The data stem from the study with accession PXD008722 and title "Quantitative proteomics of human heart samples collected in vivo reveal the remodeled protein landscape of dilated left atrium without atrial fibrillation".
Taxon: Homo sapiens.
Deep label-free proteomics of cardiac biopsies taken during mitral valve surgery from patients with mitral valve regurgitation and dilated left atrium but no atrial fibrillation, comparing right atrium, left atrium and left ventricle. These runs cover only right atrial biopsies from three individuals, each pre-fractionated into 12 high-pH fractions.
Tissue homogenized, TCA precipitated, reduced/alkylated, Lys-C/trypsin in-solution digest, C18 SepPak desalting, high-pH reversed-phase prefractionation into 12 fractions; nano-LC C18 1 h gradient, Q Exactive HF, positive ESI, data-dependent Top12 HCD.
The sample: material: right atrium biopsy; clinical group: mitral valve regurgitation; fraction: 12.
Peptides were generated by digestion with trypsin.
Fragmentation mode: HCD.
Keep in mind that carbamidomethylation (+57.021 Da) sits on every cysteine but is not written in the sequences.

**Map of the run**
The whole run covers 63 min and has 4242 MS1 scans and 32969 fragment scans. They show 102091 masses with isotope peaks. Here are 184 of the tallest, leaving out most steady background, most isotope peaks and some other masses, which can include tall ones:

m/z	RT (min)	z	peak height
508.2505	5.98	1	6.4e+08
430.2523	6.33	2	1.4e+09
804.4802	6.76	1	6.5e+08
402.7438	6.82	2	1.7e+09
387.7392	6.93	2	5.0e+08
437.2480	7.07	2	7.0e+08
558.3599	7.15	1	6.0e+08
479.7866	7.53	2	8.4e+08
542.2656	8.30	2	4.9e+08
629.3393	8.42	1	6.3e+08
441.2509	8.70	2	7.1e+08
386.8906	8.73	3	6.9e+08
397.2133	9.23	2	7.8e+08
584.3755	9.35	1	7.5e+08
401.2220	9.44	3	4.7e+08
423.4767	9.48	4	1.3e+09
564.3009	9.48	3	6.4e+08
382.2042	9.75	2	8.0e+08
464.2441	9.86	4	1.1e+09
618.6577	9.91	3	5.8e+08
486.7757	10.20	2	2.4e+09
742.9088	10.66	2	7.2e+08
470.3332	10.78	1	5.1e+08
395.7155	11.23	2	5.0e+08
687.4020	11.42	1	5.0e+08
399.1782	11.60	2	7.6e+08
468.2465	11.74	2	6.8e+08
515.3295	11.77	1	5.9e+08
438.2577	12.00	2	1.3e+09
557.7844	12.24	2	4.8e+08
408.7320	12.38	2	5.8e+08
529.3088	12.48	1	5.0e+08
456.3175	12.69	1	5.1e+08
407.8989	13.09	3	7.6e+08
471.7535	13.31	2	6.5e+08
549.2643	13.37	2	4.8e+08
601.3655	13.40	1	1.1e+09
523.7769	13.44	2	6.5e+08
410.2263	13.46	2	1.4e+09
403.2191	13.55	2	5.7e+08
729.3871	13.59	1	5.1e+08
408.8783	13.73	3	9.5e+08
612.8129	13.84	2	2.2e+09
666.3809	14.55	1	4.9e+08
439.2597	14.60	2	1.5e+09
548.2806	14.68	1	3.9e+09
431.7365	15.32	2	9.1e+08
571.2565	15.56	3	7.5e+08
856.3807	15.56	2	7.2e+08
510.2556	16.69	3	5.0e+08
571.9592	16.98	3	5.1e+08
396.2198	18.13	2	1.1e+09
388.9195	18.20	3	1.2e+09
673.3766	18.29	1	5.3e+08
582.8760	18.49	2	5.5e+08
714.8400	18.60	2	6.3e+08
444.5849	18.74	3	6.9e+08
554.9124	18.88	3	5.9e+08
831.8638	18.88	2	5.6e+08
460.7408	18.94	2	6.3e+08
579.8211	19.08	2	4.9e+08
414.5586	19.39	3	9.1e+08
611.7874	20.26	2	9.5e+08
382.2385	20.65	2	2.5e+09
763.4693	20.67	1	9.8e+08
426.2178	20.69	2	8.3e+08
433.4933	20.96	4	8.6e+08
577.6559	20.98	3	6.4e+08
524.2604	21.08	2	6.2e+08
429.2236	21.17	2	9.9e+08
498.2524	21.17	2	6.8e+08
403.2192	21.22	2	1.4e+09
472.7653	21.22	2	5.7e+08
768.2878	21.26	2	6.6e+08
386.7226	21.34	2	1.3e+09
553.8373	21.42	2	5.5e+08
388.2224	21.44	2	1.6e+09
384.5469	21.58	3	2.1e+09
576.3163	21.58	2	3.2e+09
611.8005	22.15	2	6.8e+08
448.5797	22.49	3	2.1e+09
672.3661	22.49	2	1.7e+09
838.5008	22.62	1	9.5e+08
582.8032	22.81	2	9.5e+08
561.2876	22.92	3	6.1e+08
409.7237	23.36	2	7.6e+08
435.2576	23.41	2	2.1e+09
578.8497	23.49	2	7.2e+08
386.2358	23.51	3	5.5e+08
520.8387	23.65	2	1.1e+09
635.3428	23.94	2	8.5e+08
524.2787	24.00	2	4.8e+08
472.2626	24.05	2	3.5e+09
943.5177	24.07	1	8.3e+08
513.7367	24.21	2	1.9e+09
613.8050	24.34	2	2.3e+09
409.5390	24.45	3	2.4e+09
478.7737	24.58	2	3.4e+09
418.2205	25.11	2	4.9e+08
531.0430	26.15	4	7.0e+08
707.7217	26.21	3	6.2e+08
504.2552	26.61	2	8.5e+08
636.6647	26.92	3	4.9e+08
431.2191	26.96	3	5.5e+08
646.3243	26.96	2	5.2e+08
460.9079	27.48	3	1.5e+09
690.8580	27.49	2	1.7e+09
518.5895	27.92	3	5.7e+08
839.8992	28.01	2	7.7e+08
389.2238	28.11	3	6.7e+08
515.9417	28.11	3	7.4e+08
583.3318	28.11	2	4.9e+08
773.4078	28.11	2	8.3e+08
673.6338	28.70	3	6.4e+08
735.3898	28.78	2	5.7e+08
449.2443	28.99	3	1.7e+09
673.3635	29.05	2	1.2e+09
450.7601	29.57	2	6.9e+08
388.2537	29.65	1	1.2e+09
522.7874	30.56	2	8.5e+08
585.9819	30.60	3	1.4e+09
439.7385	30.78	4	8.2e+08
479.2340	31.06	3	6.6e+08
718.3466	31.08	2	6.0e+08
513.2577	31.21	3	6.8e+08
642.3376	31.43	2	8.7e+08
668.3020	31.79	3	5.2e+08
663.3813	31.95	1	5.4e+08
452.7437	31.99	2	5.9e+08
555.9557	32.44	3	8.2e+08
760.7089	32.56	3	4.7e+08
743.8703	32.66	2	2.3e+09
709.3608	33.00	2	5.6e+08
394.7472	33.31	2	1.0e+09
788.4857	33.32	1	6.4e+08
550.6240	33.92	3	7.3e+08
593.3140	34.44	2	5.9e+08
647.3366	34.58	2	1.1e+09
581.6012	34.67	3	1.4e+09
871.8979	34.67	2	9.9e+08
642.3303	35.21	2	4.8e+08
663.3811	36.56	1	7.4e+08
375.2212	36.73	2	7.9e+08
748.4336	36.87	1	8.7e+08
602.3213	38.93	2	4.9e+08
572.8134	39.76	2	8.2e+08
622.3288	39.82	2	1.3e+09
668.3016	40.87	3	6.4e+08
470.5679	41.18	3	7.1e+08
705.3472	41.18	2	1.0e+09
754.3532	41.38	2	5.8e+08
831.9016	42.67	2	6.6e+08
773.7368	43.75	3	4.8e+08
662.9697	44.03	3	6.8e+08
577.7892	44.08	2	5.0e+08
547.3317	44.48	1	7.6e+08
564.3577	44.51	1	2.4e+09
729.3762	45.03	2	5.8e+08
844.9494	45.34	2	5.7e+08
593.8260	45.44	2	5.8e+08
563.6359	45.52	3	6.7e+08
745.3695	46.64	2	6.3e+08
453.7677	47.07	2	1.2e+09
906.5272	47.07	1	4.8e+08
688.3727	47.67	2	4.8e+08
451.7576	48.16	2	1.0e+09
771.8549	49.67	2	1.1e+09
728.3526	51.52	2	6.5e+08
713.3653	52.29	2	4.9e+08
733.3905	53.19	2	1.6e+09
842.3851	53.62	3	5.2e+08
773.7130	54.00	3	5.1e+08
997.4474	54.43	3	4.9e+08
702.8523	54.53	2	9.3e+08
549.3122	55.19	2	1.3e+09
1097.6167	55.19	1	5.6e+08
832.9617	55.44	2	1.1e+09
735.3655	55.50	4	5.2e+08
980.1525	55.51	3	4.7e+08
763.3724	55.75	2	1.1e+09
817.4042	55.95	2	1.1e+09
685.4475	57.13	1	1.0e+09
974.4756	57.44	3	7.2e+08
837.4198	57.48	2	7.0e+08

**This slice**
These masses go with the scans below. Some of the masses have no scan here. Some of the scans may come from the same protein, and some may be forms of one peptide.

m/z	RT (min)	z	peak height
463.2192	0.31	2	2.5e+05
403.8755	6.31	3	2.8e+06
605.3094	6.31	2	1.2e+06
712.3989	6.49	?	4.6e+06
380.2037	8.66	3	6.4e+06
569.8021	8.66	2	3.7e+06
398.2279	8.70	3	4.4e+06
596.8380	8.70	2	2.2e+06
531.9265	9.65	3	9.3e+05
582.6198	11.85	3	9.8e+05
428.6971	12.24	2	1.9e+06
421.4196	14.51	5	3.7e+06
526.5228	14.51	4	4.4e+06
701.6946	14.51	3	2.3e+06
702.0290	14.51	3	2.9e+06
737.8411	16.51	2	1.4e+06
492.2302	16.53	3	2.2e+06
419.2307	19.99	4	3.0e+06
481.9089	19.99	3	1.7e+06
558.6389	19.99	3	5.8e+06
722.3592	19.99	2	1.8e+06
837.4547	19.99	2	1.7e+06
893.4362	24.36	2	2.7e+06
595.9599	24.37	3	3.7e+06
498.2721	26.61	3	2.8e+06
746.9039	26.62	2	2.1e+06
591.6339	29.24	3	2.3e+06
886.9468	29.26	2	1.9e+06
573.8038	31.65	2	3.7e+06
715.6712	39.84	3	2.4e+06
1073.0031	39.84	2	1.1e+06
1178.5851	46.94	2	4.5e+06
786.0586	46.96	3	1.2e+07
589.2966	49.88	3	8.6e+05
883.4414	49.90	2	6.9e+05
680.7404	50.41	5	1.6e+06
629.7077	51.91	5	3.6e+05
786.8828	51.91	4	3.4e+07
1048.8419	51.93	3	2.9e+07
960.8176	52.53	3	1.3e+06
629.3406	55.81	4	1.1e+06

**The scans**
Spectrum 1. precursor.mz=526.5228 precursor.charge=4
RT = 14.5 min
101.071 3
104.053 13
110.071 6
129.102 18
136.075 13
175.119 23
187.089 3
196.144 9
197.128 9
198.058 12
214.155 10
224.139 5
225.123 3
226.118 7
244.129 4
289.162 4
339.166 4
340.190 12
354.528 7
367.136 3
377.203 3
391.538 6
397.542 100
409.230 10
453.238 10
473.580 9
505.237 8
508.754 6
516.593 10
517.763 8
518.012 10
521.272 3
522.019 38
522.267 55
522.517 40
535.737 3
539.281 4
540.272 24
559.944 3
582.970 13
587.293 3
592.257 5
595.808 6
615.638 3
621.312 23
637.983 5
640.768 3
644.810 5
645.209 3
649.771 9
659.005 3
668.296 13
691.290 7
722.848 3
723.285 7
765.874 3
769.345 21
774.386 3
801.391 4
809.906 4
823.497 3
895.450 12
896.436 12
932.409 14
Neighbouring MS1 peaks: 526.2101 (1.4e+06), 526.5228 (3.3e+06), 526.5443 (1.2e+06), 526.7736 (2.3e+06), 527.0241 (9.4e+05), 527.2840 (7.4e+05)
Annotated peaks:
y1 +R: 175.119
y3 +PH: 409.230
y6 2+ +GGR: 340.190
y8 2+ +PE: 453.238
y9 3+ +R: 354.528
y10 2+ +E: 595.808
y10 3+: 397.542
y12 3+ +LD: 473.580
y13 2+ +E: 774.386
y13 3+: 516.593
y14 2+ +A: 809.906
y14 3+: 540.272
y15 3+ +K: 582.970
y16 3+ +D: 621.312
y17 3+ +L: 659.005
y10-NH3 2+: 587.293
y11-NH3 2+: 644.810
y13-NH3 2+: 765.874
y14-NH3 2+: 801.391
b2-H2O: 224.139
b2-NH3: 225.123
b3-H2O: 339.166
b5-NH3: 539.281
b8-H2O: 895.450
a1: 101.071
a2: 214.155
p-H2O 4+: 522.019
p-NH3 4+: 522.267
int. DK: 244.129
Imm-H: 110.071
p-NH3 4+ isotope: 522.517
Proposed peptide: QLDKAELDERPEGGRPHR
Estimated confidence: almost certain, 99%
Protein: RNA-binding protein 20 (RBM20, Q5T481)

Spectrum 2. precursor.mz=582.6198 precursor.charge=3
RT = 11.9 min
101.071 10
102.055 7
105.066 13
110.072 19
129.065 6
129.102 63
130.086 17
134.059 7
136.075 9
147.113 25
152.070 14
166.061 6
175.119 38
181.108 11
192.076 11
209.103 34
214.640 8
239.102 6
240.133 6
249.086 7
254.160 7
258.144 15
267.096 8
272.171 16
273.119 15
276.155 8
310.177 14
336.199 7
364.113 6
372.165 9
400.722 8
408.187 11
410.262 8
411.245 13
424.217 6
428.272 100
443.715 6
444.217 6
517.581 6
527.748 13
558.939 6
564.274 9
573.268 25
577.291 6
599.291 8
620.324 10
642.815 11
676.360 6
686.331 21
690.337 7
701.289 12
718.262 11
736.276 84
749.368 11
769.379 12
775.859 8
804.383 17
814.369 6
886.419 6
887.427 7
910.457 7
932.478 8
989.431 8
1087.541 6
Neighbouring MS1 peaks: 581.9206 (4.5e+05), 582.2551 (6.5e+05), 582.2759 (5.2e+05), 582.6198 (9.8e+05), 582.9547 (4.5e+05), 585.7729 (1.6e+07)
Annotated peaks:
y1 +K: 147.113
y6: 690.337
y7 +N: 804.383
y8 +K: 932.478
y13 2+: 769.379
y14 3+ +H: 558.939
b2 +AH: 209.103
b3 +Y: 372.165
b6 +EAE: 701.289
b7 +I: 814.369
y1-H2O: 129.102
y1-NH3: 130.086
y2-NH3: 258.144
a2: 181.108
Imm-Q: 101.071
Imm-E: 102.055
Imm-H: 110.072
Imm-Y: 136.075
Proposed peptide: AHYEAEIKNSQEAQK
Estimated confidence: almost certain, 99%
Protein: Glomulin (GLMN, Q92990)

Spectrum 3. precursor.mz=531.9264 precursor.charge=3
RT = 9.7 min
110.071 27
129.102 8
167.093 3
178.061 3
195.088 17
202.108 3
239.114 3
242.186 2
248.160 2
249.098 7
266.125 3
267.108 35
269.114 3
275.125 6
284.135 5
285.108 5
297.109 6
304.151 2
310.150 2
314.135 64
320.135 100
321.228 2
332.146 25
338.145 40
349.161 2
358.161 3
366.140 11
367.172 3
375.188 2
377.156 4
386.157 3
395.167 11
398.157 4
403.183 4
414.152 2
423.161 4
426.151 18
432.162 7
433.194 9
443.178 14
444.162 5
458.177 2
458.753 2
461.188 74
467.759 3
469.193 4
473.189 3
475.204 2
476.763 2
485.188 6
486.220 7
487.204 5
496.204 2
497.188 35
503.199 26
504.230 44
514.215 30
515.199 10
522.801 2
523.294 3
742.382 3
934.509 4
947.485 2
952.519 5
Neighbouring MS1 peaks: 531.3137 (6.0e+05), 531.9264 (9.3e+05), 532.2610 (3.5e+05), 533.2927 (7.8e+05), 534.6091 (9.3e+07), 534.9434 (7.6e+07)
Annotated peaks:
y10: 947.485
b4: 475.204
b4-NH3: 458.177
Proposed peptide: VQCSTASGAEVKGSGR
Estimated confidence: about even, 60%
Could also be: none of these, about even, 40%
Protein: Protein phosphatase 1 regulatory subunit 3G (PPP1R3G, B7ZBB8), if the peptide is right

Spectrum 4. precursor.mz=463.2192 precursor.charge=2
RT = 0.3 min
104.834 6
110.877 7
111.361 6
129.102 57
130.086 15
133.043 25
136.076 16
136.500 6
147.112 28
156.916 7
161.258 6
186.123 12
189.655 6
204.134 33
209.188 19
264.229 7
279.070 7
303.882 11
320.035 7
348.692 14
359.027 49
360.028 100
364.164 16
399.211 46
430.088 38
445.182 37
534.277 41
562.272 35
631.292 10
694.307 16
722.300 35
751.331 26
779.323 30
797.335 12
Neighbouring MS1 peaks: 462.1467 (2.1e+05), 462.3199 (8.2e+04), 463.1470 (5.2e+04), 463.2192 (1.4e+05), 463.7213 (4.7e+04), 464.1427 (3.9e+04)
Annotated peaks:
y1 +K: 147.112
y2 +G: 204.134
y3 +C: 364.164
b4: 399.211
b5 +Y: 562.272
b6 +C: 722.300
b7 +G: 779.323
y1-H2O: 129.102
y1-NH3: 130.086
y2-H2O: 186.123
a5: 534.277
a6: 694.307
a7: 751.331
Imm-C(cam): 133.043
Imm-Y: 136.076
Proposed peptide: RGANYCGK
Estimated confidence: highly likely, 95%
Protein: Dysferlin (DYSF, O75923)

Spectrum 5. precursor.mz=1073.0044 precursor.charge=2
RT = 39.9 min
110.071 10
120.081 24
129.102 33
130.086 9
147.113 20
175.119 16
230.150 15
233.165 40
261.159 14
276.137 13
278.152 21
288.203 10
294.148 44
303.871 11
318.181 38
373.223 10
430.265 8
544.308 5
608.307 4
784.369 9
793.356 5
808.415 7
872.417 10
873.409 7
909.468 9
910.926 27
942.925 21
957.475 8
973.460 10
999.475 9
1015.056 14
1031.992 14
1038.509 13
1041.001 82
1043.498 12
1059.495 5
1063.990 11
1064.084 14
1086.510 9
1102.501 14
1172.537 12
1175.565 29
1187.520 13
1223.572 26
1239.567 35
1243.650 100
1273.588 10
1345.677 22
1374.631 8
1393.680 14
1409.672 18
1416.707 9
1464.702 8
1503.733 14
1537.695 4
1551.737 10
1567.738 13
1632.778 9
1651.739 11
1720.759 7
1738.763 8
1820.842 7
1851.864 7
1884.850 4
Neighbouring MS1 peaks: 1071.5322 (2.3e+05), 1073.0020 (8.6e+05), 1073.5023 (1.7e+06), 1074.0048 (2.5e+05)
Annotated peaks:
y1 +K: 147.113
y2 +M[+15.9949]: 294.148
y5 +NSI: 608.307
y7 +TY: 872.417
y8 +T: 973.460
y9 +E: 1102.501
y10 +H: 1239.567
y12 +GI: 1409.672
y14 +SA: 1567.738
y14 2+: 784.369
y17 +GME: 1884.850
y17 2+: 942.925
y18 2+ +I: 999.475
b2 +FI: 261.159
b3 +G: 318.181
b8: 793.356
b10 +IH: 1043.498
b11 +E: 1172.537
b12 +T: 1273.588
b13 +T: 1374.631
b14 +Y: 1537.695
b15 +N: 1651.739
b16 +S: 1738.763
b17 +I: 1851.864
y1-H2O: 129.102
y1-NH3: 130.086
y2-CH4SO: 230.150
y2-H2O: 276.137
y4-CH4SO: 430.265
y5-CH4SO: 544.308
y7-CH4SO: 808.415
y8-CH4SO: 909.468
y9-CH4SO: 1038.509
y10-CH4SO: 1175.565
y12-CH4SO: 1345.677
y13-CH4SO: 1416.707
y14-CH4SO: 1503.733
y15-CH4SO: 1632.778
y17-CH4SO: 1820.842
y17-CH4SO 2+: 910.926
b16-H2O: 1720.759
a2: 233.165
p-CH4SO 2+: 1041.001
p-H2O 2+: 1063.990
Imm-H: 110.071
Imm-F: 120.081
Proposed peptide: FIGMESAGIHETTYNSIM[+15.9949]K
Estimated confidence: almost certain, 99%
Protein: Actin, alpha cardiac muscle 1 (ACTC1, P68032) (or a close relative)

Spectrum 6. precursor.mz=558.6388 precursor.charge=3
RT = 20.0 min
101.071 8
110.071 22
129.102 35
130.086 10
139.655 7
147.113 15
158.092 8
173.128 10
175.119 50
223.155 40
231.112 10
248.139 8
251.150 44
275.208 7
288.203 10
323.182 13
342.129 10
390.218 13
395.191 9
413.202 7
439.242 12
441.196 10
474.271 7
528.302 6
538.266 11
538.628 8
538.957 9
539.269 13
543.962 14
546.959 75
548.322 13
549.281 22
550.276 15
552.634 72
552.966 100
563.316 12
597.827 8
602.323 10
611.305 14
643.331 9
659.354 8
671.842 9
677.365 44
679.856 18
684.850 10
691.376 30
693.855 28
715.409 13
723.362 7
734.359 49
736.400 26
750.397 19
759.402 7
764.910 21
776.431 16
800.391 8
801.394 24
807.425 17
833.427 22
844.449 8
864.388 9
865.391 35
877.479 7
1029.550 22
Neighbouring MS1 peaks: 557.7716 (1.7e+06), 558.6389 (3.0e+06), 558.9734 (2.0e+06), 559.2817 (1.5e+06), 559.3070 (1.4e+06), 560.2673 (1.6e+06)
Annotated peaks:
y1 +R: 175.119
y2 +I: 288.203
y4 +CT: 549.281
y6 +GQ: 734.359
y7 +V: 833.427
y9 +PV: 1029.550
b5 2+: 323.182
b10 2+: 563.316
b11 2+ +C: 643.331
b12 2+ +T: 693.855
b13 2+ +I: 750.397
y1-NH3: 158.092
y12-NH3 2+: 691.376
y13-NH3 2+: 764.910
b12-H2O 2+: 684.850
a1: 101.071
a2: 248.139
p-H2O 3+: 552.634
p-NH3 3+: 552.966
Proposed peptide: QFGRRPVVGQCTIR
Estimated confidence: almost certain, 99%
Protein: Dysferlin (DYSF, O75923)

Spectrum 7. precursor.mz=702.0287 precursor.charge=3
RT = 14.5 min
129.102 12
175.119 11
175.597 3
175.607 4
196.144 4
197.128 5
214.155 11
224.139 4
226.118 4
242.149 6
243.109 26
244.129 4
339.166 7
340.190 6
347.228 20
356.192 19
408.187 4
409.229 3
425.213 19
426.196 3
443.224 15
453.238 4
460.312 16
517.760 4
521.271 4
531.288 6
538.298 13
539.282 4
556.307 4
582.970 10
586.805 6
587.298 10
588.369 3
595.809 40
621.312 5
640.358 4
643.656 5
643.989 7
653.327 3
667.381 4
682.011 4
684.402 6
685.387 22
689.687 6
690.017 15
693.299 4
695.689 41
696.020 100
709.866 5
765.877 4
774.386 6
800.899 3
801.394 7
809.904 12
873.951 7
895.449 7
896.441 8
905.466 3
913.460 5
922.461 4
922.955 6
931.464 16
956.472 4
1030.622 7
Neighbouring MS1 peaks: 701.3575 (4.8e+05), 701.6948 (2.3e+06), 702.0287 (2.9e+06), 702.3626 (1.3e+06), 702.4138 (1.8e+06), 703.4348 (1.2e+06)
Annotated peaks:
y1 +R: 175.119
y3 +PH: 409.229
y6 2+ +GGR: 340.190
y8 +PE: 905.466
y8 2+: 453.238
y9 2+ +R: 531.288
y10 2+ +E: 595.809
y11 2+ +D: 653.327
y12 2+ +L: 709.866
y13 2+ +E: 774.386
y14 2+ +A: 809.904
y15 2+ +K: 873.951
y15 3+: 582.970
y16 2+ +D: 931.464
y16 3+: 621.312
b2 +QL: 242.149
b5 +DKA: 556.307
b8 +ELD: 913.460
y10-H2O 2+: 586.805
y10-NH3 2+: 587.298
y13-NH3 2+: 765.877
y14-H2O 2+: 800.899
y14-NH3 2+: 801.394
y16-H2O 2+: 922.461
y16-NH3 2+: 922.955
b2-H2O: 224.139
b3-H2O: 339.166
b5-H2O: 538.298
b5-NH3: 539.282
b8-H2O: 895.449
b17-NH3 2+: 956.472
a2: 214.155
p-H2O 3+: 695.689
p-NH3 3+: 696.020
int. DK: 244.129
Proposed peptide: QLDKAELDERPEGGRPHR picked at isotope +1
Estimated confidence: almost certain, 99%
Protein: RNA-binding protein 20 (RBM20, Q5T481)

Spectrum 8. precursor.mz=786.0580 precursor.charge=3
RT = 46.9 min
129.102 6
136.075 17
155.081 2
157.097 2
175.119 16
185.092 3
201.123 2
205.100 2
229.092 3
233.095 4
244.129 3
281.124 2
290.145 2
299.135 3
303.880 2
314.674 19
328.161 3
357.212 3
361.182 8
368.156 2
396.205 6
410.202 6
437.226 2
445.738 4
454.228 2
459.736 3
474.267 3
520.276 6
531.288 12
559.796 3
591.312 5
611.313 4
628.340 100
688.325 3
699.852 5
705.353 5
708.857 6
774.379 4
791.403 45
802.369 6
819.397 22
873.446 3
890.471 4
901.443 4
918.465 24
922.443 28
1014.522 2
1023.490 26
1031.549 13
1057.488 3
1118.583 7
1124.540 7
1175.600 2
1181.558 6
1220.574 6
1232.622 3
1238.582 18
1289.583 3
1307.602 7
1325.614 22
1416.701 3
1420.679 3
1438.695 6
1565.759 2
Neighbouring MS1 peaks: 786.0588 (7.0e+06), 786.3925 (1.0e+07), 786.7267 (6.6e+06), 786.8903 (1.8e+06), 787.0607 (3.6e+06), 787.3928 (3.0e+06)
Annotated peaks:
y1 +R: 175.119
y2 +D: 290.145
y3 +A: 361.182
y4 +I: 474.267
y5 +G: 531.288
y6 +P: 628.340
y6 2+: 314.674
y7 +Y: 791.403
y7 2+: 396.205
y8 +M: 922.443
y9 +T: 1023.490
y10 +T: 1124.540
y11 +G: 1181.558
y12 +G: 1238.582
y13 +S: 1325.614
y14 +L: 1438.695
b2 +KD: 244.129
b3 +L: 357.212
b4 +Y: 520.276
b5 +A: 591.312
b6 +N: 705.353
b7 +N: 819.397
b7 2+: 410.202
b8 +V: 918.465
b8 2+: 459.736
b9 +L: 1031.549
b10 +S: 1118.583
b10 2+: 559.796
b11 +G: 1175.600
b12 +G: 1232.622
b15 +TTM: 1565.759
y6-NH3: 611.313
y7-NH3: 774.379
y12-H2O: 1220.574
y13-H2O: 1307.602
y14-H2O: 1420.679
b6-NH3: 688.325
b7-NH3: 802.369
b8-NH3: 901.443
b9-NH3: 1014.522
b14-H2O: 1416.701
b14-H2O 2+: 708.857
a8: 890.471
int. PG: 155.081
int. LS: 201.123
int. TM-CO: 205.100
int. NN: 229.092
int. TM: 233.095
int. NNV: 328.161
int. PGIAD: 454.228
Imm-Y: 136.075
Proposed peptide: KDLYANNVLSGGTTMYPGIADR
Estimated confidence: almost certain, 99%
Protein: Actin, alpha cardiac muscle 1 (ACTC1, P68032) (or a close relative)

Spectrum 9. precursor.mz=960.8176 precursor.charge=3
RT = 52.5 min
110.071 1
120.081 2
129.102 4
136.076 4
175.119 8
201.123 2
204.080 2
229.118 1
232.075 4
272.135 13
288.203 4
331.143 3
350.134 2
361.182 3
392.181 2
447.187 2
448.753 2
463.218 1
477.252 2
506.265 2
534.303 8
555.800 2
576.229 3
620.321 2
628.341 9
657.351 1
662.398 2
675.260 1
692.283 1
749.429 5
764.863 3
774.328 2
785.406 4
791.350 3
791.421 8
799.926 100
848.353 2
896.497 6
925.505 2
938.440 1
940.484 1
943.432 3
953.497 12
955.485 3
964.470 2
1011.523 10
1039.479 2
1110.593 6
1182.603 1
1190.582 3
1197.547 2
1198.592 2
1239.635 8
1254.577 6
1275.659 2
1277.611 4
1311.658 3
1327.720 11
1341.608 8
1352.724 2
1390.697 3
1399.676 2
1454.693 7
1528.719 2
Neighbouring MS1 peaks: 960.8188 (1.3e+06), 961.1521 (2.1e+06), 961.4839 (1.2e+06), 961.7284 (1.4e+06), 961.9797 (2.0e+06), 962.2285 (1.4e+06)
Annotated peaks:
y1 +R: 175.119
y4 +PYV: 534.303
y5 +K: 662.398
y6 +S: 749.429
y7 +F: 896.497
y7 2+: 448.753
y8 +D: 1011.523
y8 2+: 506.265
y9 +V: 1110.593
y9 2+: 555.800
y10 +E: 1239.635
y10 2+: 620.321
y11 +I: 1352.724
y16 2+: 964.470
y22 2+: 1275.659
b2 +CA: 232.075
b3 +V: 331.143
b6 +GLR: 657.351
b7 +Q: 785.406
b9 +PA: 953.497
b9 2+: 477.252
b13: 1399.676
b14 +E: 1528.719
b14 2+: 764.863
a2: 204.080
a9: 925.505
int. FSD: 350.134
int. PFSD: 447.187
int. PFSDE: 576.229
Imm-F: 120.081
Imm-Y: 136.076
Proposed peptide: CAVGLRQPAPFSDEIEVDFSKPYVR
Estimated confidence: almost certain, 99%
Protein: Choline-phosphate cytidylyltransferase A (PCYT1A, P49585)

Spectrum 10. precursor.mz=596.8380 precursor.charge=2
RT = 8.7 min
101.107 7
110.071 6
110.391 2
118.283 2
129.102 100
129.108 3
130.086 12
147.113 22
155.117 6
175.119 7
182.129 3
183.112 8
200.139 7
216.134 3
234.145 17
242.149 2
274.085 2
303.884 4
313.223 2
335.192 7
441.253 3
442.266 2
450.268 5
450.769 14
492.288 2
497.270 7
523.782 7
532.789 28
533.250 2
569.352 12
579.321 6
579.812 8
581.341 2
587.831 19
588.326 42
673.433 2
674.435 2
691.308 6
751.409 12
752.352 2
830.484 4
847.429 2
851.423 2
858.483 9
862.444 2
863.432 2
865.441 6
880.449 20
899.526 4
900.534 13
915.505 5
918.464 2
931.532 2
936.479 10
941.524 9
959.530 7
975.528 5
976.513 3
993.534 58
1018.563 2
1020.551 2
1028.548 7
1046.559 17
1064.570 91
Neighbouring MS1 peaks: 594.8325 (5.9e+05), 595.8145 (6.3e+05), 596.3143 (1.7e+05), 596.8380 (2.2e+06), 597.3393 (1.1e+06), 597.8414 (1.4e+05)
Annotated peaks:
y1 +K: 147.113
y2 +S: 234.145
y3 +T: 335.192
y6 +RPY: 751.409
y7 +E: 880.449
y8 +L: 993.534
y8 2+: 497.270
y9 +A: 1064.570
y9 2+: 532.789
b2 +KA: 200.139
b3 +L: 313.223
b4 +E: 442.266
b7 +RPY: 858.483
b8 +T: 959.530
b9 +S: 1046.559
b9 2+: 523.782
y1-H2O: 129.102
y1-NH3: 130.086
y2-H2O: 216.134
y7-H2O: 862.444
y7-NH3: 863.432
y8-H2O: 975.528
y8-NH3: 976.513
b2-H2O: 182.129
b2-NH3: 183.112
b5-NH3: 581.341
b8-H2O: 941.524
b9-H2O: 1028.548
a1: 101.107
a7: 830.484
a8: 931.532
a9: 1018.563
p-H2O 2+: 587.831
p-NH3 2+: 588.326
Proposed peptide: KALERPYTSK
Estimated confidence: almost certain, 99%
Protein: N-acetylneuraminate-9-phosphate synthase (NANS, Q9NR45)

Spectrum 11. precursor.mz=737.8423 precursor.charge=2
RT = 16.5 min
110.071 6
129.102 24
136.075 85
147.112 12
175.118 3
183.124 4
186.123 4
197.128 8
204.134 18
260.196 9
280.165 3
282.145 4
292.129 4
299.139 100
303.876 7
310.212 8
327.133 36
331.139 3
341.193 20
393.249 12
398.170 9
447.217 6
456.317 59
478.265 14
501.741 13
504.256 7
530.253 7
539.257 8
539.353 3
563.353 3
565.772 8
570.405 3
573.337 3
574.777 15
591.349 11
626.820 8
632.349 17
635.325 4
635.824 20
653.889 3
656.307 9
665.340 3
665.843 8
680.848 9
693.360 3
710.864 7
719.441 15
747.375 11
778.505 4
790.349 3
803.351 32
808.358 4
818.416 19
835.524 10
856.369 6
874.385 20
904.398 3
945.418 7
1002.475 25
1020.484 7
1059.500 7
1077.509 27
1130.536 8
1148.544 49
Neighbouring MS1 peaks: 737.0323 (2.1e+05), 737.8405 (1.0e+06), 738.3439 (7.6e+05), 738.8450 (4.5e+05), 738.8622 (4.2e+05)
Annotated peaks:
y1 +K: 147.112
y2 +G: 204.134
y3 +H: 341.193
y4 +Y: 504.256
y5 +K: 632.349
y6 +D: 747.375
y7 +A: 818.416
y8 +W[+15.9949]: 1020.484
y9 +G: 1077.509
y9 2+: 539.257
y10 +A: 1148.544
y10 2+: 574.777
y11 2+ +Y: 656.307
b2 +YY: 327.133
b3 +A: 398.170
y1-H2O: 129.102
y2-H2O: 186.123
y8-H2O: 1002.475
y8-H2O 2+: 501.741
y9-H2O: 1059.500
y9-H2O 2+: 530.253
y10-H2O: 1130.536
y10-H2O 2+: 565.772
a2: 299.139
int. YAG: 292.129
int. AGW[+15.9949]: 331.139
Imm-H: 110.071
Imm-Y: 136.075
Proposed peptide: YYAGW[+15.9949]ADKYHGK
Estimated confidence: highly likely, 90%
Protein: Aldehyde dehydrogenase, mitochondrial (ALDH2, P05091)

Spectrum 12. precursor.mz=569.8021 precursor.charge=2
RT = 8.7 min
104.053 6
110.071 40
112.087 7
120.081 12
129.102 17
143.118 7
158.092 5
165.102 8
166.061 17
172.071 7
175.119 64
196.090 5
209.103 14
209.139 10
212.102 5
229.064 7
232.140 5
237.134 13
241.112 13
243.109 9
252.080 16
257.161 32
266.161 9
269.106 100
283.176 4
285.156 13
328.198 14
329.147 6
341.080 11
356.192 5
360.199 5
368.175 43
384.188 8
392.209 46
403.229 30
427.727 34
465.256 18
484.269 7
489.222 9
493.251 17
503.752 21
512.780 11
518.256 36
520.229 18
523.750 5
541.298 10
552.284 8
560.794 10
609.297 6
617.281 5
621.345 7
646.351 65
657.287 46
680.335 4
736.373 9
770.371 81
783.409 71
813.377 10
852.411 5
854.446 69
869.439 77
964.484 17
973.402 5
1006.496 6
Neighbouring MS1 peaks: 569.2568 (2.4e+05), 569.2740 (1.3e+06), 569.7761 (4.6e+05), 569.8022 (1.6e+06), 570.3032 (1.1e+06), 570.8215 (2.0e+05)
Annotated peaks:
y1 +R: 175.119
y3 +LD: 403.229
y4 +D: 518.256
y5 +K: 646.351
y6 +H: 783.409
y6 2+: 392.209
y7 +A: 854.446
y7 2+: 427.727
y8 2+ +I: 484.269
y9 2+ +G: 512.780
b3 +GGG: 172.071
b4 +I: 285.156
b5 +A: 356.192
b6 +H: 493.251
b7 +K: 621.345
b8 +D: 736.373
b10 +LD: 964.484
y1-NH3: 158.092
a4: 257.161
a5: 328.198
a6: 465.256
p-H2O 2+: 560.794
int. AH: 209.103
int. HK: 266.161
Imm-H: 110.071
Imm-R-NH3: 112.087
Proposed peptide: GGGIAHKDLDR
Estimated confidence: almost certain, 99%
Protein: Branched-chain alpha-ketoacid dehydrogenase kinase (BCKDK, O14874)
Looks chimeric with: MHVLHCQGR/2 at m/z 569.27, with y2 232.140, b2 269.106, y3 360.199, b3 368.175, y4 520.229, y5 657.287, y6 770.371, y7 869.439, y8 1006.496

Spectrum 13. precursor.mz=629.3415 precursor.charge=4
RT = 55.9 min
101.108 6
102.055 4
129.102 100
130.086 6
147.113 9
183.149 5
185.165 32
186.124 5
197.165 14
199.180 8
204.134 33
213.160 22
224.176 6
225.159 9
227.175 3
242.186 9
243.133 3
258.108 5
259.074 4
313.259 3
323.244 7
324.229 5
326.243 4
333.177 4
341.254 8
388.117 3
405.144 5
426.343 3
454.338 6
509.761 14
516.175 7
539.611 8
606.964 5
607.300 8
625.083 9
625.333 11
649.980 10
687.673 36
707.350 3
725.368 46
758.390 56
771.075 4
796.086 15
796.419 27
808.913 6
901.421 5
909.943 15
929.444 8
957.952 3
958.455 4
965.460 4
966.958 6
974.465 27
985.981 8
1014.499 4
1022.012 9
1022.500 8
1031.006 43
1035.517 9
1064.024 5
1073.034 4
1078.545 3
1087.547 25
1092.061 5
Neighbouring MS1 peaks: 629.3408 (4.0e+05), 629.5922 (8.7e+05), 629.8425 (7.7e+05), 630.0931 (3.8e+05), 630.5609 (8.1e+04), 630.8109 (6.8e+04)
Annotated peaks: no assignments
Proposed peptide: no reliable match

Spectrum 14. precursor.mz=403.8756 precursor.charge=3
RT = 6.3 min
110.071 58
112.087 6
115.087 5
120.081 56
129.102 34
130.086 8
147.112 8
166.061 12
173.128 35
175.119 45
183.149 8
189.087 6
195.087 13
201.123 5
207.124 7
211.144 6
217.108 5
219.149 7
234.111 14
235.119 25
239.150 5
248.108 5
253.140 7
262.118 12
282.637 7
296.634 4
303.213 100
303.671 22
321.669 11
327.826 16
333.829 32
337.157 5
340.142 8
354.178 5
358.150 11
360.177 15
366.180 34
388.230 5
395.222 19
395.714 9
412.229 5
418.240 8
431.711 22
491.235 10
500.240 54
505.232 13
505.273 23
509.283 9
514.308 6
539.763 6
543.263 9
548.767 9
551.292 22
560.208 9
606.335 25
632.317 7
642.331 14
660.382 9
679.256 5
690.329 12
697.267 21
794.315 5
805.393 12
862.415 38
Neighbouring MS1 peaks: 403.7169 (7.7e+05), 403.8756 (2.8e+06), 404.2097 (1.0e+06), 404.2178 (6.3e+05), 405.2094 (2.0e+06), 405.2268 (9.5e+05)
Annotated peaks:
y1 +R: 175.119
y2 +K: 303.213
y3 +D: 418.240
y4 +S: 505.273
y4 2+: 253.140
y5 +H: 642.331
y5 2+: 321.669
y6 +Y: 805.393
y7 +G: 862.415
y7 2+: 431.711
y8 2+ +H: 500.240
y8 3+: 333.829
y9 2+ +P: 548.767
y9 3+: 366.180
b2 +LP: 211.144
y8-H2O 2+: 491.235
y9-H2O 2+: 539.763
a2: 183.149
int. HG: 195.087
int. PH-CO: 207.124
int. PH: 235.119
int. HGY: 358.150
Imm-H: 110.071
Imm-R-NH3: 112.087
Proposed peptide: LPHGYHSDKR
Estimated confidence: almost certain, 99%
Protein: Gap junction alpha-5 protein (GJA5, P36382)

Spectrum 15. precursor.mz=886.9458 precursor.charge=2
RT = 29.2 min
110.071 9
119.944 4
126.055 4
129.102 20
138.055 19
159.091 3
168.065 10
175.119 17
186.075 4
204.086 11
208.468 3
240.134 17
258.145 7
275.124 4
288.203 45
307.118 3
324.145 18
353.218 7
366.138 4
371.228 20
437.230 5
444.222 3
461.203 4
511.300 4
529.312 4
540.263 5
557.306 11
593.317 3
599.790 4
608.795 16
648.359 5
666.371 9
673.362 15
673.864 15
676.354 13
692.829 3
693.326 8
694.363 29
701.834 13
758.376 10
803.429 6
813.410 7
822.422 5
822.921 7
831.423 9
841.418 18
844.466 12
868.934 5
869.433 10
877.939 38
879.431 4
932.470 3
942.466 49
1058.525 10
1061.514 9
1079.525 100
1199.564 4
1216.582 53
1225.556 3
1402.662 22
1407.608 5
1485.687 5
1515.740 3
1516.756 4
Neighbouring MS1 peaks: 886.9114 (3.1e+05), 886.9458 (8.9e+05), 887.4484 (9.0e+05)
Annotated peaks:
y1 +R: 175.119
y2 +L: 288.203
y6: 841.418
y7 +T: 942.466
y8 2+ +H: 540.263
y9 +H: 1216.582
y9 2+: 608.795
y10 +W: 1402.662
y10 2+: 701.834
y11 +I: 1515.740
y11 2+: 758.376
y12 2+ +K: 822.422
b2 +EK: 258.145
b3 +I: 371.228
b4 +W: 557.306
b5 +H: 694.363
b6 +H: 831.423
b7 +T: 932.470
b11: 1485.687
y9-NH3: 1199.564
y9-H2O 2+: 599.790
y10-H2O 2+: 692.829
y10-NH3 2+: 693.326
b2-H2O: 240.134
b3-H2O: 353.218
b5-H2O: 676.354
b6-H2O: 813.410
a4: 529.312
a5: 666.371
a6: 803.429
p-H2O 2+: 877.939
int. HH: 275.124
int. WH: 324.145
int. IWH: 437.230
int. WHH: 461.203
Imm-H: 110.071
Imm-W: 159.091
y12 2+ isotope: 822.921
y11 isotope: 1516.756
Proposed peptide: EKIWHHTFYNELR
Estimated confidence: almost certain, 99%
Protein: Actin, alpha cardiac muscle 1 (ACTC1, P68032) (or a close relative)

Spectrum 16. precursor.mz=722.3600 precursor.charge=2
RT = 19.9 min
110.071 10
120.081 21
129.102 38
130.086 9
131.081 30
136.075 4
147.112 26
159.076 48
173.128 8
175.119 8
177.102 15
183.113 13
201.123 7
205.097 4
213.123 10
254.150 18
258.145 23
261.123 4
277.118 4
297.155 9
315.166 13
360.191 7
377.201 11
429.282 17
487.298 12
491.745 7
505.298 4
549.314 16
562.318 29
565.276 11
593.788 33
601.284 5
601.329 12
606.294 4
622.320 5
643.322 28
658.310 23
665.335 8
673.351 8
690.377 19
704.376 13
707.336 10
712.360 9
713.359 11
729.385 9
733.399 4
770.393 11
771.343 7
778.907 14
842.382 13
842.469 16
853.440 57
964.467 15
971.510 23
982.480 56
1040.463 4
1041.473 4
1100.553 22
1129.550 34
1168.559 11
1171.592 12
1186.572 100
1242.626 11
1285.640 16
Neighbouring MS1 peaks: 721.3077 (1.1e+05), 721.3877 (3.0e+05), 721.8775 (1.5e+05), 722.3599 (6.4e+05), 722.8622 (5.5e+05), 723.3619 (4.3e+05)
Annotated peaks:
y1 +K: 147.112
y3 +TE: 377.201
y4 +K: 505.298
y5 +G: 562.318
y6 +Q: 690.377
y7 +Y: 853.440
y8 +E: 982.480
y8 2+: 491.745
y9 +F: 1129.550
y9 2+: 565.276
y10 +G: 1186.572
y10 2+: 593.788
y11 +V: 1285.640
y11 2+: 643.322
b2 +SA: 159.076
b3 +V: 258.145
b4 +G: 315.166
b11: 1168.559
y1-H2O: 129.102
y1-NH3: 130.086
y6-NH3: 673.351
y8-H2O: 964.467
b4-H2O: 297.155
a2: 131.081
p-H2O 2+: 713.359
int. GF-CO: 177.102
int. GF: 205.097
int. FE: 277.118
Imm-F: 120.081
Imm-Y: 136.075
Proposed peptide: SAVGFEYQGKTEK
Estimated confidence: almost certain, 99%
Protein: Src substrate cortactin (CTTN, Q14247)

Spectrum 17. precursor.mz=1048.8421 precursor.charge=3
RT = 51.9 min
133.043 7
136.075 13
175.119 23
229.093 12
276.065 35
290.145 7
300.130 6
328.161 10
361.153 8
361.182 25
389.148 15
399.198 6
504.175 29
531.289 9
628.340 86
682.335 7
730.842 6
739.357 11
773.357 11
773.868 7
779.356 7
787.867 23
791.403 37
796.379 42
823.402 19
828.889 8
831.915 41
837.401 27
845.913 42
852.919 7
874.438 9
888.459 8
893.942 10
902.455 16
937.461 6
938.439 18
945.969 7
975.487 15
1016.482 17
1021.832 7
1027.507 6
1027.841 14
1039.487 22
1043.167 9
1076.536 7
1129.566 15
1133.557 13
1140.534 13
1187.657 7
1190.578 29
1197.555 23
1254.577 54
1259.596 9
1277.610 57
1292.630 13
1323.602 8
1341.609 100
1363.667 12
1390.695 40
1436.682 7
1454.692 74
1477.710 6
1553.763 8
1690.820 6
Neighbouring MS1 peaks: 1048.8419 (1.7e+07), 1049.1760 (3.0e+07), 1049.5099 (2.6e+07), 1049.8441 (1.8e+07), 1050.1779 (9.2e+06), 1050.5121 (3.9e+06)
Against scan 8, this peptide measures about 788.35 Da heavier. The peaks in common include scan 8's y1, y2, y3, y5, y6 and y7.
Annotated peaks:
y1 +R: 175.119
y2 +D: 290.145
y3 +A: 361.182
y5 +GI: 531.289
y6 +P: 628.340
y7 +Y: 791.403
y8 +M[+15.9949]: 938.439
y9 +T: 1039.487
y10 +T: 1140.534
y11 +G: 1197.555
y12 +G: 1254.577
y13 +S: 1341.609
y14 +L: 1454.692
y15 +V: 1553.763
b2 +CD: 276.065
b3 +I: 389.148
b4 +D: 504.175
b6 +IR: 773.357
b8 +KD: 1016.482
b9 +L: 1129.566
b10 +Y: 1292.630
b11 +A: 1363.667
b11 2+: 682.335
b12 +N: 1477.710
b12 2+: 739.357
b13 2+ +N: 796.379
b14 +V: 1690.820
b14 2+: 845.913
b15 2+ +L: 902.455
b16 2+ +S: 945.969
y8-CH4SO: 874.438
y9-CH4SO: 975.487
y10-CH4SO: 1076.536
y11-CH4SO: 1133.557
y12-CH4SO: 1190.578
y13-CH4SO: 1277.610
y13-H2O: 1323.602
y14-CH4SO: 1390.695
y14-H2O: 1436.682
b12-NH3 2+: 730.842
b13-NH3 2+: 787.867
b14-NH3 2+: 837.401
b15-NH3 2+: 893.942
b16-NH3 2+: 937.461
a1: 133.043
a3: 361.153
p-CH4SO 3+: 1027.507
p-NH3 3+: 1043.167
int. NN: 229.093
int. ANN: 300.130
int. NNV: 328.161
int. ANNV: 399.198
Imm-Y: 136.075
p-CH4SO 3+ isotope: 1027.841
Proposed peptide: CDIDIRKDLYANNVLSGGTTM[+15.9949]YPGIADR
Estimated confidence: almost certain, 99%
Protein: Actin, alpha cardiac muscle 1 (ACTC1, P68032) (or a close relative)

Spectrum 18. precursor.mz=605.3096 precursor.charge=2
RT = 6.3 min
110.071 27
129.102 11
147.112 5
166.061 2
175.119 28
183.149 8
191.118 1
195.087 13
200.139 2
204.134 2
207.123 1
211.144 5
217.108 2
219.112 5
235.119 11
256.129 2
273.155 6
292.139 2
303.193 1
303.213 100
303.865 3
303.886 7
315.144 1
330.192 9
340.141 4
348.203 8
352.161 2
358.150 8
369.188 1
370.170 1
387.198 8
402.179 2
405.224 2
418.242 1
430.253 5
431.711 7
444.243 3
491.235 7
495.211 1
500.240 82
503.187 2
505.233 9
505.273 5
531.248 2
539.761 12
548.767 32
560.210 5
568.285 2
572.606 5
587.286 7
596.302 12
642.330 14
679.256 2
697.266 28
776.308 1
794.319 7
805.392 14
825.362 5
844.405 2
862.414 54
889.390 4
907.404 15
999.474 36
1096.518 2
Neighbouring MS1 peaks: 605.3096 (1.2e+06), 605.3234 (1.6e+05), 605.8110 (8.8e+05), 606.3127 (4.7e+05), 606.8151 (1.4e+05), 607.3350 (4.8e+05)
Same neutral mass as scan 14, in a different charge state and at about the same time. Recurring here: that scan's y3, y4, y5, y6, y7, y7 2+, y8 2+ and y9 2+.
Annotated peaks:
y1 +R: 175.119
y2 +K: 303.213
y3 +D: 418.242
y4 +S: 505.273
y5 +H: 642.330
y6 +Y: 805.392
y7 +G: 862.414
y7 2+: 431.711
y8 +H: 999.474
y8 2+: 500.240
y9 +P: 1096.518
y9 2+: 548.767
b2 +LP: 211.144
b3 +H: 348.203
b4 +G: 405.224
b5 +Y: 568.285
b8 +HSD: 907.404
y7-H2O: 844.405
y8-H2O 2+: 491.235
y9-H2O 2+: 539.761
b3-H2O: 330.192
b8-H2O: 889.390
a2: 183.149
p-H2O 2+: 596.302
int. HG: 195.087
int. PH-CO: 207.123
int. PH: 235.119
int. PHG: 292.139
int. HGY: 358.150
int. HGYH: 495.211
int. YHSD: 503.187
Imm-H: 110.071
Proposed peptide: LPHGYHSDKR
Estimated confidence: almost certain, 99%
Protein: Gap junction alpha-5 protein (GJA5, P36382)

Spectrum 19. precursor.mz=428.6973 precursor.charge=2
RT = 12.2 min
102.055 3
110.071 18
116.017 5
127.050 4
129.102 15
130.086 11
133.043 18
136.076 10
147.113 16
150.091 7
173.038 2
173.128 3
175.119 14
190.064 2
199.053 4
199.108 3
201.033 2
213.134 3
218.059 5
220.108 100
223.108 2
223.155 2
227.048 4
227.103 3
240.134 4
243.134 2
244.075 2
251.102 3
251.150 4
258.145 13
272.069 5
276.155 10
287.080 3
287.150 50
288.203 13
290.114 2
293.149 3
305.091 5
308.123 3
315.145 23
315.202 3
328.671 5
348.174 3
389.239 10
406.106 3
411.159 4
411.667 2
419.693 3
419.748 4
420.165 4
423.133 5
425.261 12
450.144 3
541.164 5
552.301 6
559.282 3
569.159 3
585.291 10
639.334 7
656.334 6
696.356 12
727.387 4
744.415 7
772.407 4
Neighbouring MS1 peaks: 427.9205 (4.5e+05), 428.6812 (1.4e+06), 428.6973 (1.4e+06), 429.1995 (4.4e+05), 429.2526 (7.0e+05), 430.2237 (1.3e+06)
Annotated peaks:
y1 +K: 147.113
y2 +E: 276.155
y3 +L: 389.239
y4 +Y: 552.301
y5 +S: 639.334
y6 +G: 696.356
b2 +CG: 218.059
b3 +S: 305.091
y1-H2O: 129.102
y1-NH3: 130.086
y2-H2O: 258.145
b3-H2O: 287.080
b4-H2O: 450.144
a1: 133.043
a2: 190.064
p-H2O 2+: 419.693
int. GSY-H2O: 290.114
int. GSY: 308.123
Imm-E: 102.055
Imm-Y: 136.076
Proposed peptide: CGSYLEK
Estimated confidence: almost certain, 99%
Protein: Dysferlin (DYSF, O75923)

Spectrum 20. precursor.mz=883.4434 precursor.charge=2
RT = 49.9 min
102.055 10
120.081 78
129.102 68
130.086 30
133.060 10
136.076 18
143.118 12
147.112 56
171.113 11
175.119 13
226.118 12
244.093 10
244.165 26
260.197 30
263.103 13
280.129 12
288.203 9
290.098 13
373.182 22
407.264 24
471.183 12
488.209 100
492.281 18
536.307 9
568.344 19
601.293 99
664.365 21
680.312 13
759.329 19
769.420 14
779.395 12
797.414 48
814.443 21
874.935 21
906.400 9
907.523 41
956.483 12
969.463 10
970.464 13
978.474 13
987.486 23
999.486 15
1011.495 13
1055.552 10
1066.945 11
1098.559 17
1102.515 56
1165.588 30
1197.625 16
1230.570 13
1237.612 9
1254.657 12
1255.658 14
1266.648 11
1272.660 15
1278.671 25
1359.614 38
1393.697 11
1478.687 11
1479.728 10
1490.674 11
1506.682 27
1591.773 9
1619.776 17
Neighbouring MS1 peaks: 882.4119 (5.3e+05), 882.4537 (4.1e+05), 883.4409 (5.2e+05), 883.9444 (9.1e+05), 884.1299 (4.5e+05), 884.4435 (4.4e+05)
Annotated peaks:
y1 +K: 147.112
y2 +L: 260.197
y3 +F: 407.264
y4 +E: 536.307
y5 +Q: 664.365
y6 +D: 779.395
y7 +W[+3.9949]: 969.463
y9 +PV: 1165.588
y10 +I: 1278.671
y11 +D: 1393.697
b3 +RTD: 373.182
b4 +D: 488.209
b5 +I: 601.293
b7 +PV: 797.414
b8 +W[+3.9949]: 987.486
b9 +D: 1102.515
b10 +Q: 1230.570
b11 +E: 1359.614
b11 2+: 680.312
b12 +F: 1506.682
b13 +L: 1619.776
y1-H2O: 129.102
y1-NH3: 130.086
y13-H2O: 1591.773
b4-NH3: 471.183
b8-NH3: 970.464
a7: 769.420
a12: 1478.687
p-NH3 2+: 874.935
int. DQ: 244.093
int. PVW[+3.9949]DQE: 759.329
Imm-E: 102.055
Imm-F: 120.081
Proposed peptide: RTDDIPVW[+3.9949]DQEFLK
Estimated confidence: highly likely, 90%
Protein: S-phase kinase-associated protein 1 (SKP1, P63208)

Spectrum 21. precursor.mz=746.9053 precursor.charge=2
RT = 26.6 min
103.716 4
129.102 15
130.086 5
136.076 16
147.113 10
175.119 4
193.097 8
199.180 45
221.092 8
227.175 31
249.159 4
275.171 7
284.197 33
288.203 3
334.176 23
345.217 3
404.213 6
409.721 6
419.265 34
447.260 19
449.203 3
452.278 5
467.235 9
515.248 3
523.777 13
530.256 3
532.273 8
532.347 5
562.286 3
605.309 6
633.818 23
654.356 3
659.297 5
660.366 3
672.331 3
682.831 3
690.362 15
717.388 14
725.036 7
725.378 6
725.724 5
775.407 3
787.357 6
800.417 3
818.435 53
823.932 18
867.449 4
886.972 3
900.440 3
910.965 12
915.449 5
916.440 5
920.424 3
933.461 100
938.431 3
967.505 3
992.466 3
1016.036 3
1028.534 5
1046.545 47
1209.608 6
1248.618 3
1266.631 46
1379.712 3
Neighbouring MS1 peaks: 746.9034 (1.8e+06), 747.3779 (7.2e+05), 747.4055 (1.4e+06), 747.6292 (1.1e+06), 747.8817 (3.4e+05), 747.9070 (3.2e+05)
Annotated peaks:
y1 +K: 147.113
y3 +GA: 275.171
y4 +E: 404.213
y5 +Q: 532.273
y6 +K: 660.366
y7 +G: 717.388
y8 +T: 818.435
y8 2+: 409.721
y9 +N[+0.9840]: 933.461
y9 2+: 467.235
y10 +I: 1046.545
y10 2+: 523.777
y11 +Y: 1209.608
y11 2+: 605.309
y12 +G: 1266.631
y12 2+: 633.818
y13 +L: 1379.712
y13 2+: 690.362
b2 +IL: 227.175
b3 +G: 284.197
b4 +Y: 447.260
y1-H2O: 129.102
y1-NH3: 130.086
y5-NH3: 515.248
y9-H2O: 915.449
y9-NH3: 916.440
y10-H2O: 1028.534
y12-H2O: 1248.618
a2: 199.180
a4: 419.265
int. GY-CO: 193.097
int. GY: 221.092
int. LGY: 334.176
int. GYIN[+0.9840]: 449.203
Imm-Y: 136.076
Proposed peptide: ILGYIN[+0.9840]TGKQEGAK
Estimated confidence: almost certain, 99%
Protein: Aldehyde dehydrogenase, mitochondrial (ALDH2, P05091)

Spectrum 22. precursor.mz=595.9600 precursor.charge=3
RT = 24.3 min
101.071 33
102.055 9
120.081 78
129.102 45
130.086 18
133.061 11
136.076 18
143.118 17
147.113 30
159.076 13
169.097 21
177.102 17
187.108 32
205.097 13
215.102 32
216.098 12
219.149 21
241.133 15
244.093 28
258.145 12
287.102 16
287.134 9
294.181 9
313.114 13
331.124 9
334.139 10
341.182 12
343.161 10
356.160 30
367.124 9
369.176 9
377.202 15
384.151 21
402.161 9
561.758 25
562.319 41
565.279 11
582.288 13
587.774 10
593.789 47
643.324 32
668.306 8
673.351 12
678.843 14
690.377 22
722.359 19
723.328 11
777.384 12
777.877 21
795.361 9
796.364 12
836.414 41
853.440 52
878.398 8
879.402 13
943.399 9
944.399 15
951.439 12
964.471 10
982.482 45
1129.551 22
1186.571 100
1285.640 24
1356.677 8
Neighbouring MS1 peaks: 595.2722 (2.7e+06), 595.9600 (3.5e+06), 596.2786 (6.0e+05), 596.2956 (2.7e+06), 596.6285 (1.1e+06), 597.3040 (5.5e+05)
Compared with scan 16, this peptide measures about 342.15 Da heavier. Shared peaks include that scan's y7, y8, y9, y9 2+, y10, y10 2+, y11 and y11 2+.
Annotated peaks:
y1 +K: 147.113
y3 +TE: 377.202
y5 +GK: 562.319
y6 +Q: 690.377
y7 +Y: 853.440
y8 +E: 982.482
y9 +F: 1129.551
y9 2+: 565.279
y10 +G: 1186.571
y10 2+: 593.789
y11 +V: 1285.640
y11 2+: 643.324
y12 +A: 1356.677
y12 2+: 678.843
y13 2+ +S: 722.359
b2 +VD: 215.102
b3 +Q: 343.161
y1-H2O: 129.102
y1-NH3: 130.086
y2-H2O: 258.145
y6-NH3: 673.351
y7-NH3: 836.414
y8-H2O: 964.471
y14-H2O 2+: 777.384
y14-NH3 2+: 777.877
b6-H2O: 582.288
a2: 187.108
int. SA: 159.076
int. GF-CO: 177.102
int. GF: 205.097
int. QS: 216.098
int. DQ: 244.093
int. QSA: 287.134
int. DQS-H2O: 313.114
int. DQS: 331.124
int. GFE: 334.139
int. DQSA: 402.161
Imm-Q: 101.071
Imm-E: 102.055
Imm-F: 120.081
Imm-Y: 136.076
Proposed peptide: VDQSAVGFEYQGKTEK
Estimated confidence: almost certain, 99%
Protein: Src substrate cortactin (CTTN, Q14247)

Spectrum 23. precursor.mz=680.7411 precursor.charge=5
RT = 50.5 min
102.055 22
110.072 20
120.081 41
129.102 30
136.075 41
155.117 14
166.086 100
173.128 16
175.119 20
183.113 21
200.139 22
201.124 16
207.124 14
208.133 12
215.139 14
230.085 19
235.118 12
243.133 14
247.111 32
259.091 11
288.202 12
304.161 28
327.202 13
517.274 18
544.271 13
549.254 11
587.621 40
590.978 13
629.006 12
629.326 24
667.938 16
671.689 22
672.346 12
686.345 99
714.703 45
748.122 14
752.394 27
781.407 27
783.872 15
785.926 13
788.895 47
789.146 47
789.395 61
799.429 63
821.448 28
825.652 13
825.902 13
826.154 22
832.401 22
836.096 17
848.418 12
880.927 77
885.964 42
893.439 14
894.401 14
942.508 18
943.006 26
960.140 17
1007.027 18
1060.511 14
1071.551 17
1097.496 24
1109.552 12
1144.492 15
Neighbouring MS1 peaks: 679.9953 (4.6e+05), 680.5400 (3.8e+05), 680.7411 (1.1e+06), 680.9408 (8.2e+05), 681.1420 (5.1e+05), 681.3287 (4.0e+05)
Annotated peaks:
y1 +R: 175.119
y2 +E: 304.161
y5 +PVE: 629.326
y6 +G: 686.345
y7 +L: 799.429
y9 2+ +PH: 517.274
y14 2+: 785.926
y15 2+ +A: 821.448
y16 2+ +E: 885.964
y16 3+: 590.978
y17 2+ +I: 942.508
y18 2+ +E: 1007.027
y18 3+: 671.689
y19 2+ +E: 1071.551
y19 3+: 714.703
y20 3+ +I: 752.394
y21 3+ +S: 781.407
b2 +VM[+15.9949]: 247.111
b7: 894.401
b9 +YS: 1144.492
b2-CH4SO: 183.113
int. SI-CO: 173.128
int. SI: 201.124
int. PH-CO: 207.124
int. IE-CO: 215.139
int. PH: 235.118
int. IE: 243.133
int. EE: 259.091
Imm-E: 102.055
Imm-H: 110.072
Imm-F: 120.081
Imm-Y: 136.075
y17 2+ isotope: 943.006
Proposed peptide: VM[+15.9949]FQDKEYSIEEIEAGRIPNPHLGPVEER picked at isotope +1
Estimated confidence: almost certain, 99%
Protein: Dysferlin (DYSF, O75923)

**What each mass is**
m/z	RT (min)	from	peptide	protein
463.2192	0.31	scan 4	RGANYCGK	DYSF
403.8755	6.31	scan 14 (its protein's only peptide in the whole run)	LPHGYHSDKR	GJA5 (rests on one peptide)
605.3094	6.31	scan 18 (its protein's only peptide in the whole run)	LPHGYHSDKR	GJA5 (rests on one peptide)
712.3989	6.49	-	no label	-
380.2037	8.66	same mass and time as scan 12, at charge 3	GGGIAHKDLDR	BCKDK
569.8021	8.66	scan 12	GGGIAHKDLDR	BCKDK
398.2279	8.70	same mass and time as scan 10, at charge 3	KALERPYTSK	NANS
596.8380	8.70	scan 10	KALERPYTSK	NANS
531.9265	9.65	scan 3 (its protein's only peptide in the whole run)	VQCSTASGAEVKGSGR (uncertain)	PPP1R3G, if the peptide is right (rests on one peptide)
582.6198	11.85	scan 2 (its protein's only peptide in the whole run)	AHYEAEIKNSQEAQK	GLMN (rests on one peptide)
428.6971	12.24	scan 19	CGSYLEK	DYSF
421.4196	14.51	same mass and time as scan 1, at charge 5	QLDKAELDERPEGGRPHR	RBM20
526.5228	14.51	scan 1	QLDKAELDERPEGGRPHR	RBM20
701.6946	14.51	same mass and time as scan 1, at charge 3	QLDKAELDERPEGGRPHR	RBM20
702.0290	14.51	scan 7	QLDKAELDERPEGGRPHR picked at isotope +1	RBM20
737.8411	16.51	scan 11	YYAGW[+15.9949]ADKYHGK	ALDH2
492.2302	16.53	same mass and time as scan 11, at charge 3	YYAGW[+15.9949]ADKYHGK	ALDH2
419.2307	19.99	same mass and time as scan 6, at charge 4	QFGRRPVVGQCTIR	DYSF
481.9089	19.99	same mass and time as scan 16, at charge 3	SAVGFEYQGKTEK	CTTN
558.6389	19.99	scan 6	QFGRRPVVGQCTIR	DYSF
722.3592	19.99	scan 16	SAVGFEYQGKTEK	CTTN
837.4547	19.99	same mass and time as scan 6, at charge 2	QFGRRPVVGQCTIR	DYSF
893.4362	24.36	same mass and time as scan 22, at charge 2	VDQSAVGFEYQGKTEK	CTTN
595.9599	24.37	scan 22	VDQSAVGFEYQGKTEK	CTTN
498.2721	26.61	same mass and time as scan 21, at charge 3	ILGYIN[+0.9840]TGKQEGAK	ALDH2
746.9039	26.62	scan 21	ILGYIN[+0.9840]TGKQEGAK	ALDH2
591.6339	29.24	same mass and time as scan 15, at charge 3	EKIWHHTFYNELR	ACTC1 (or a close relative)
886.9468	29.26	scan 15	EKIWHHTFYNELR	ACTC1 (or a close relative)
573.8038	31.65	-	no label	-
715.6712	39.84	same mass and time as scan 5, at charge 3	FIGMESAGIHETTYNSIM[+15.9949]K	ACTC1 (or a close relative)
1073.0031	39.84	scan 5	FIGMESAGIHETTYNSIM[+15.9949]K	ACTC1 (or a close relative)
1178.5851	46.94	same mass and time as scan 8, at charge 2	KDLYANNVLSGGTTMYPGIADR	ACTC1 (or a close relative)
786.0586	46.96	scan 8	KDLYANNVLSGGTTMYPGIADR	ACTC1 (or a close relative)
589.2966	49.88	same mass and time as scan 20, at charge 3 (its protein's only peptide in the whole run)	RTDDIPVW[+3.9949]DQEFLK	SKP1 (rests on one peptide)
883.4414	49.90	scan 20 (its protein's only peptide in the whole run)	RTDDIPVW[+3.9949]DQEFLK	SKP1 (rests on one peptide)
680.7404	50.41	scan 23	VM[+15.9949]FQDKEYSIEEIEAGRIPNPHLGPVEER picked at isotope +1	DYSF
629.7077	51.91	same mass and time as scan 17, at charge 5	CDIDIRKDLYANNVLSGGTTM[+15.9949]YPGIADR	ACTC1 (or a close relative)
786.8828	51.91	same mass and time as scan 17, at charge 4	CDIDIRKDLYANNVLSGGTTM[+15.9949]YPGIADR	ACTC1 (or a close relative)
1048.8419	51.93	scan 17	CDIDIRKDLYANNVLSGGTTM[+15.9949]YPGIADR	ACTC1 (or a close relative)
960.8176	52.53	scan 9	CAVGLRQPAPFSDEIEVDFSKPYVR	PCYT1A
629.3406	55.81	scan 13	no label	-

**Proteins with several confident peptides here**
- Scans 4, 6, 19 and 23: 4 peptides of Dysferlin (DYSF, O75923). These scans cover residues 819-826, 1410-1423, 1491-1497 and 1721-1749 of its 2080 residues.
- Scans 5, 8, 15 and 17: 4 peptides of Actin, alpha cardiac muscle 1 (ACTC1, P68032). These scans cover residues 85-97 and 268-314 of its 377 residues. Each could also come from a close relative.
- Scans 11 and 21: 2 peptides of Aldehyde dehydrogenase, mitochondrial (ALDH2, P05091). These scans cover residues 148-159 and 370-383 of its 517 residues.
- Scans 16 and 22: 2 peptides of Src substrate cortactin (CTTN, Q14247). These scans cover residues 132-147 of its 550 residues.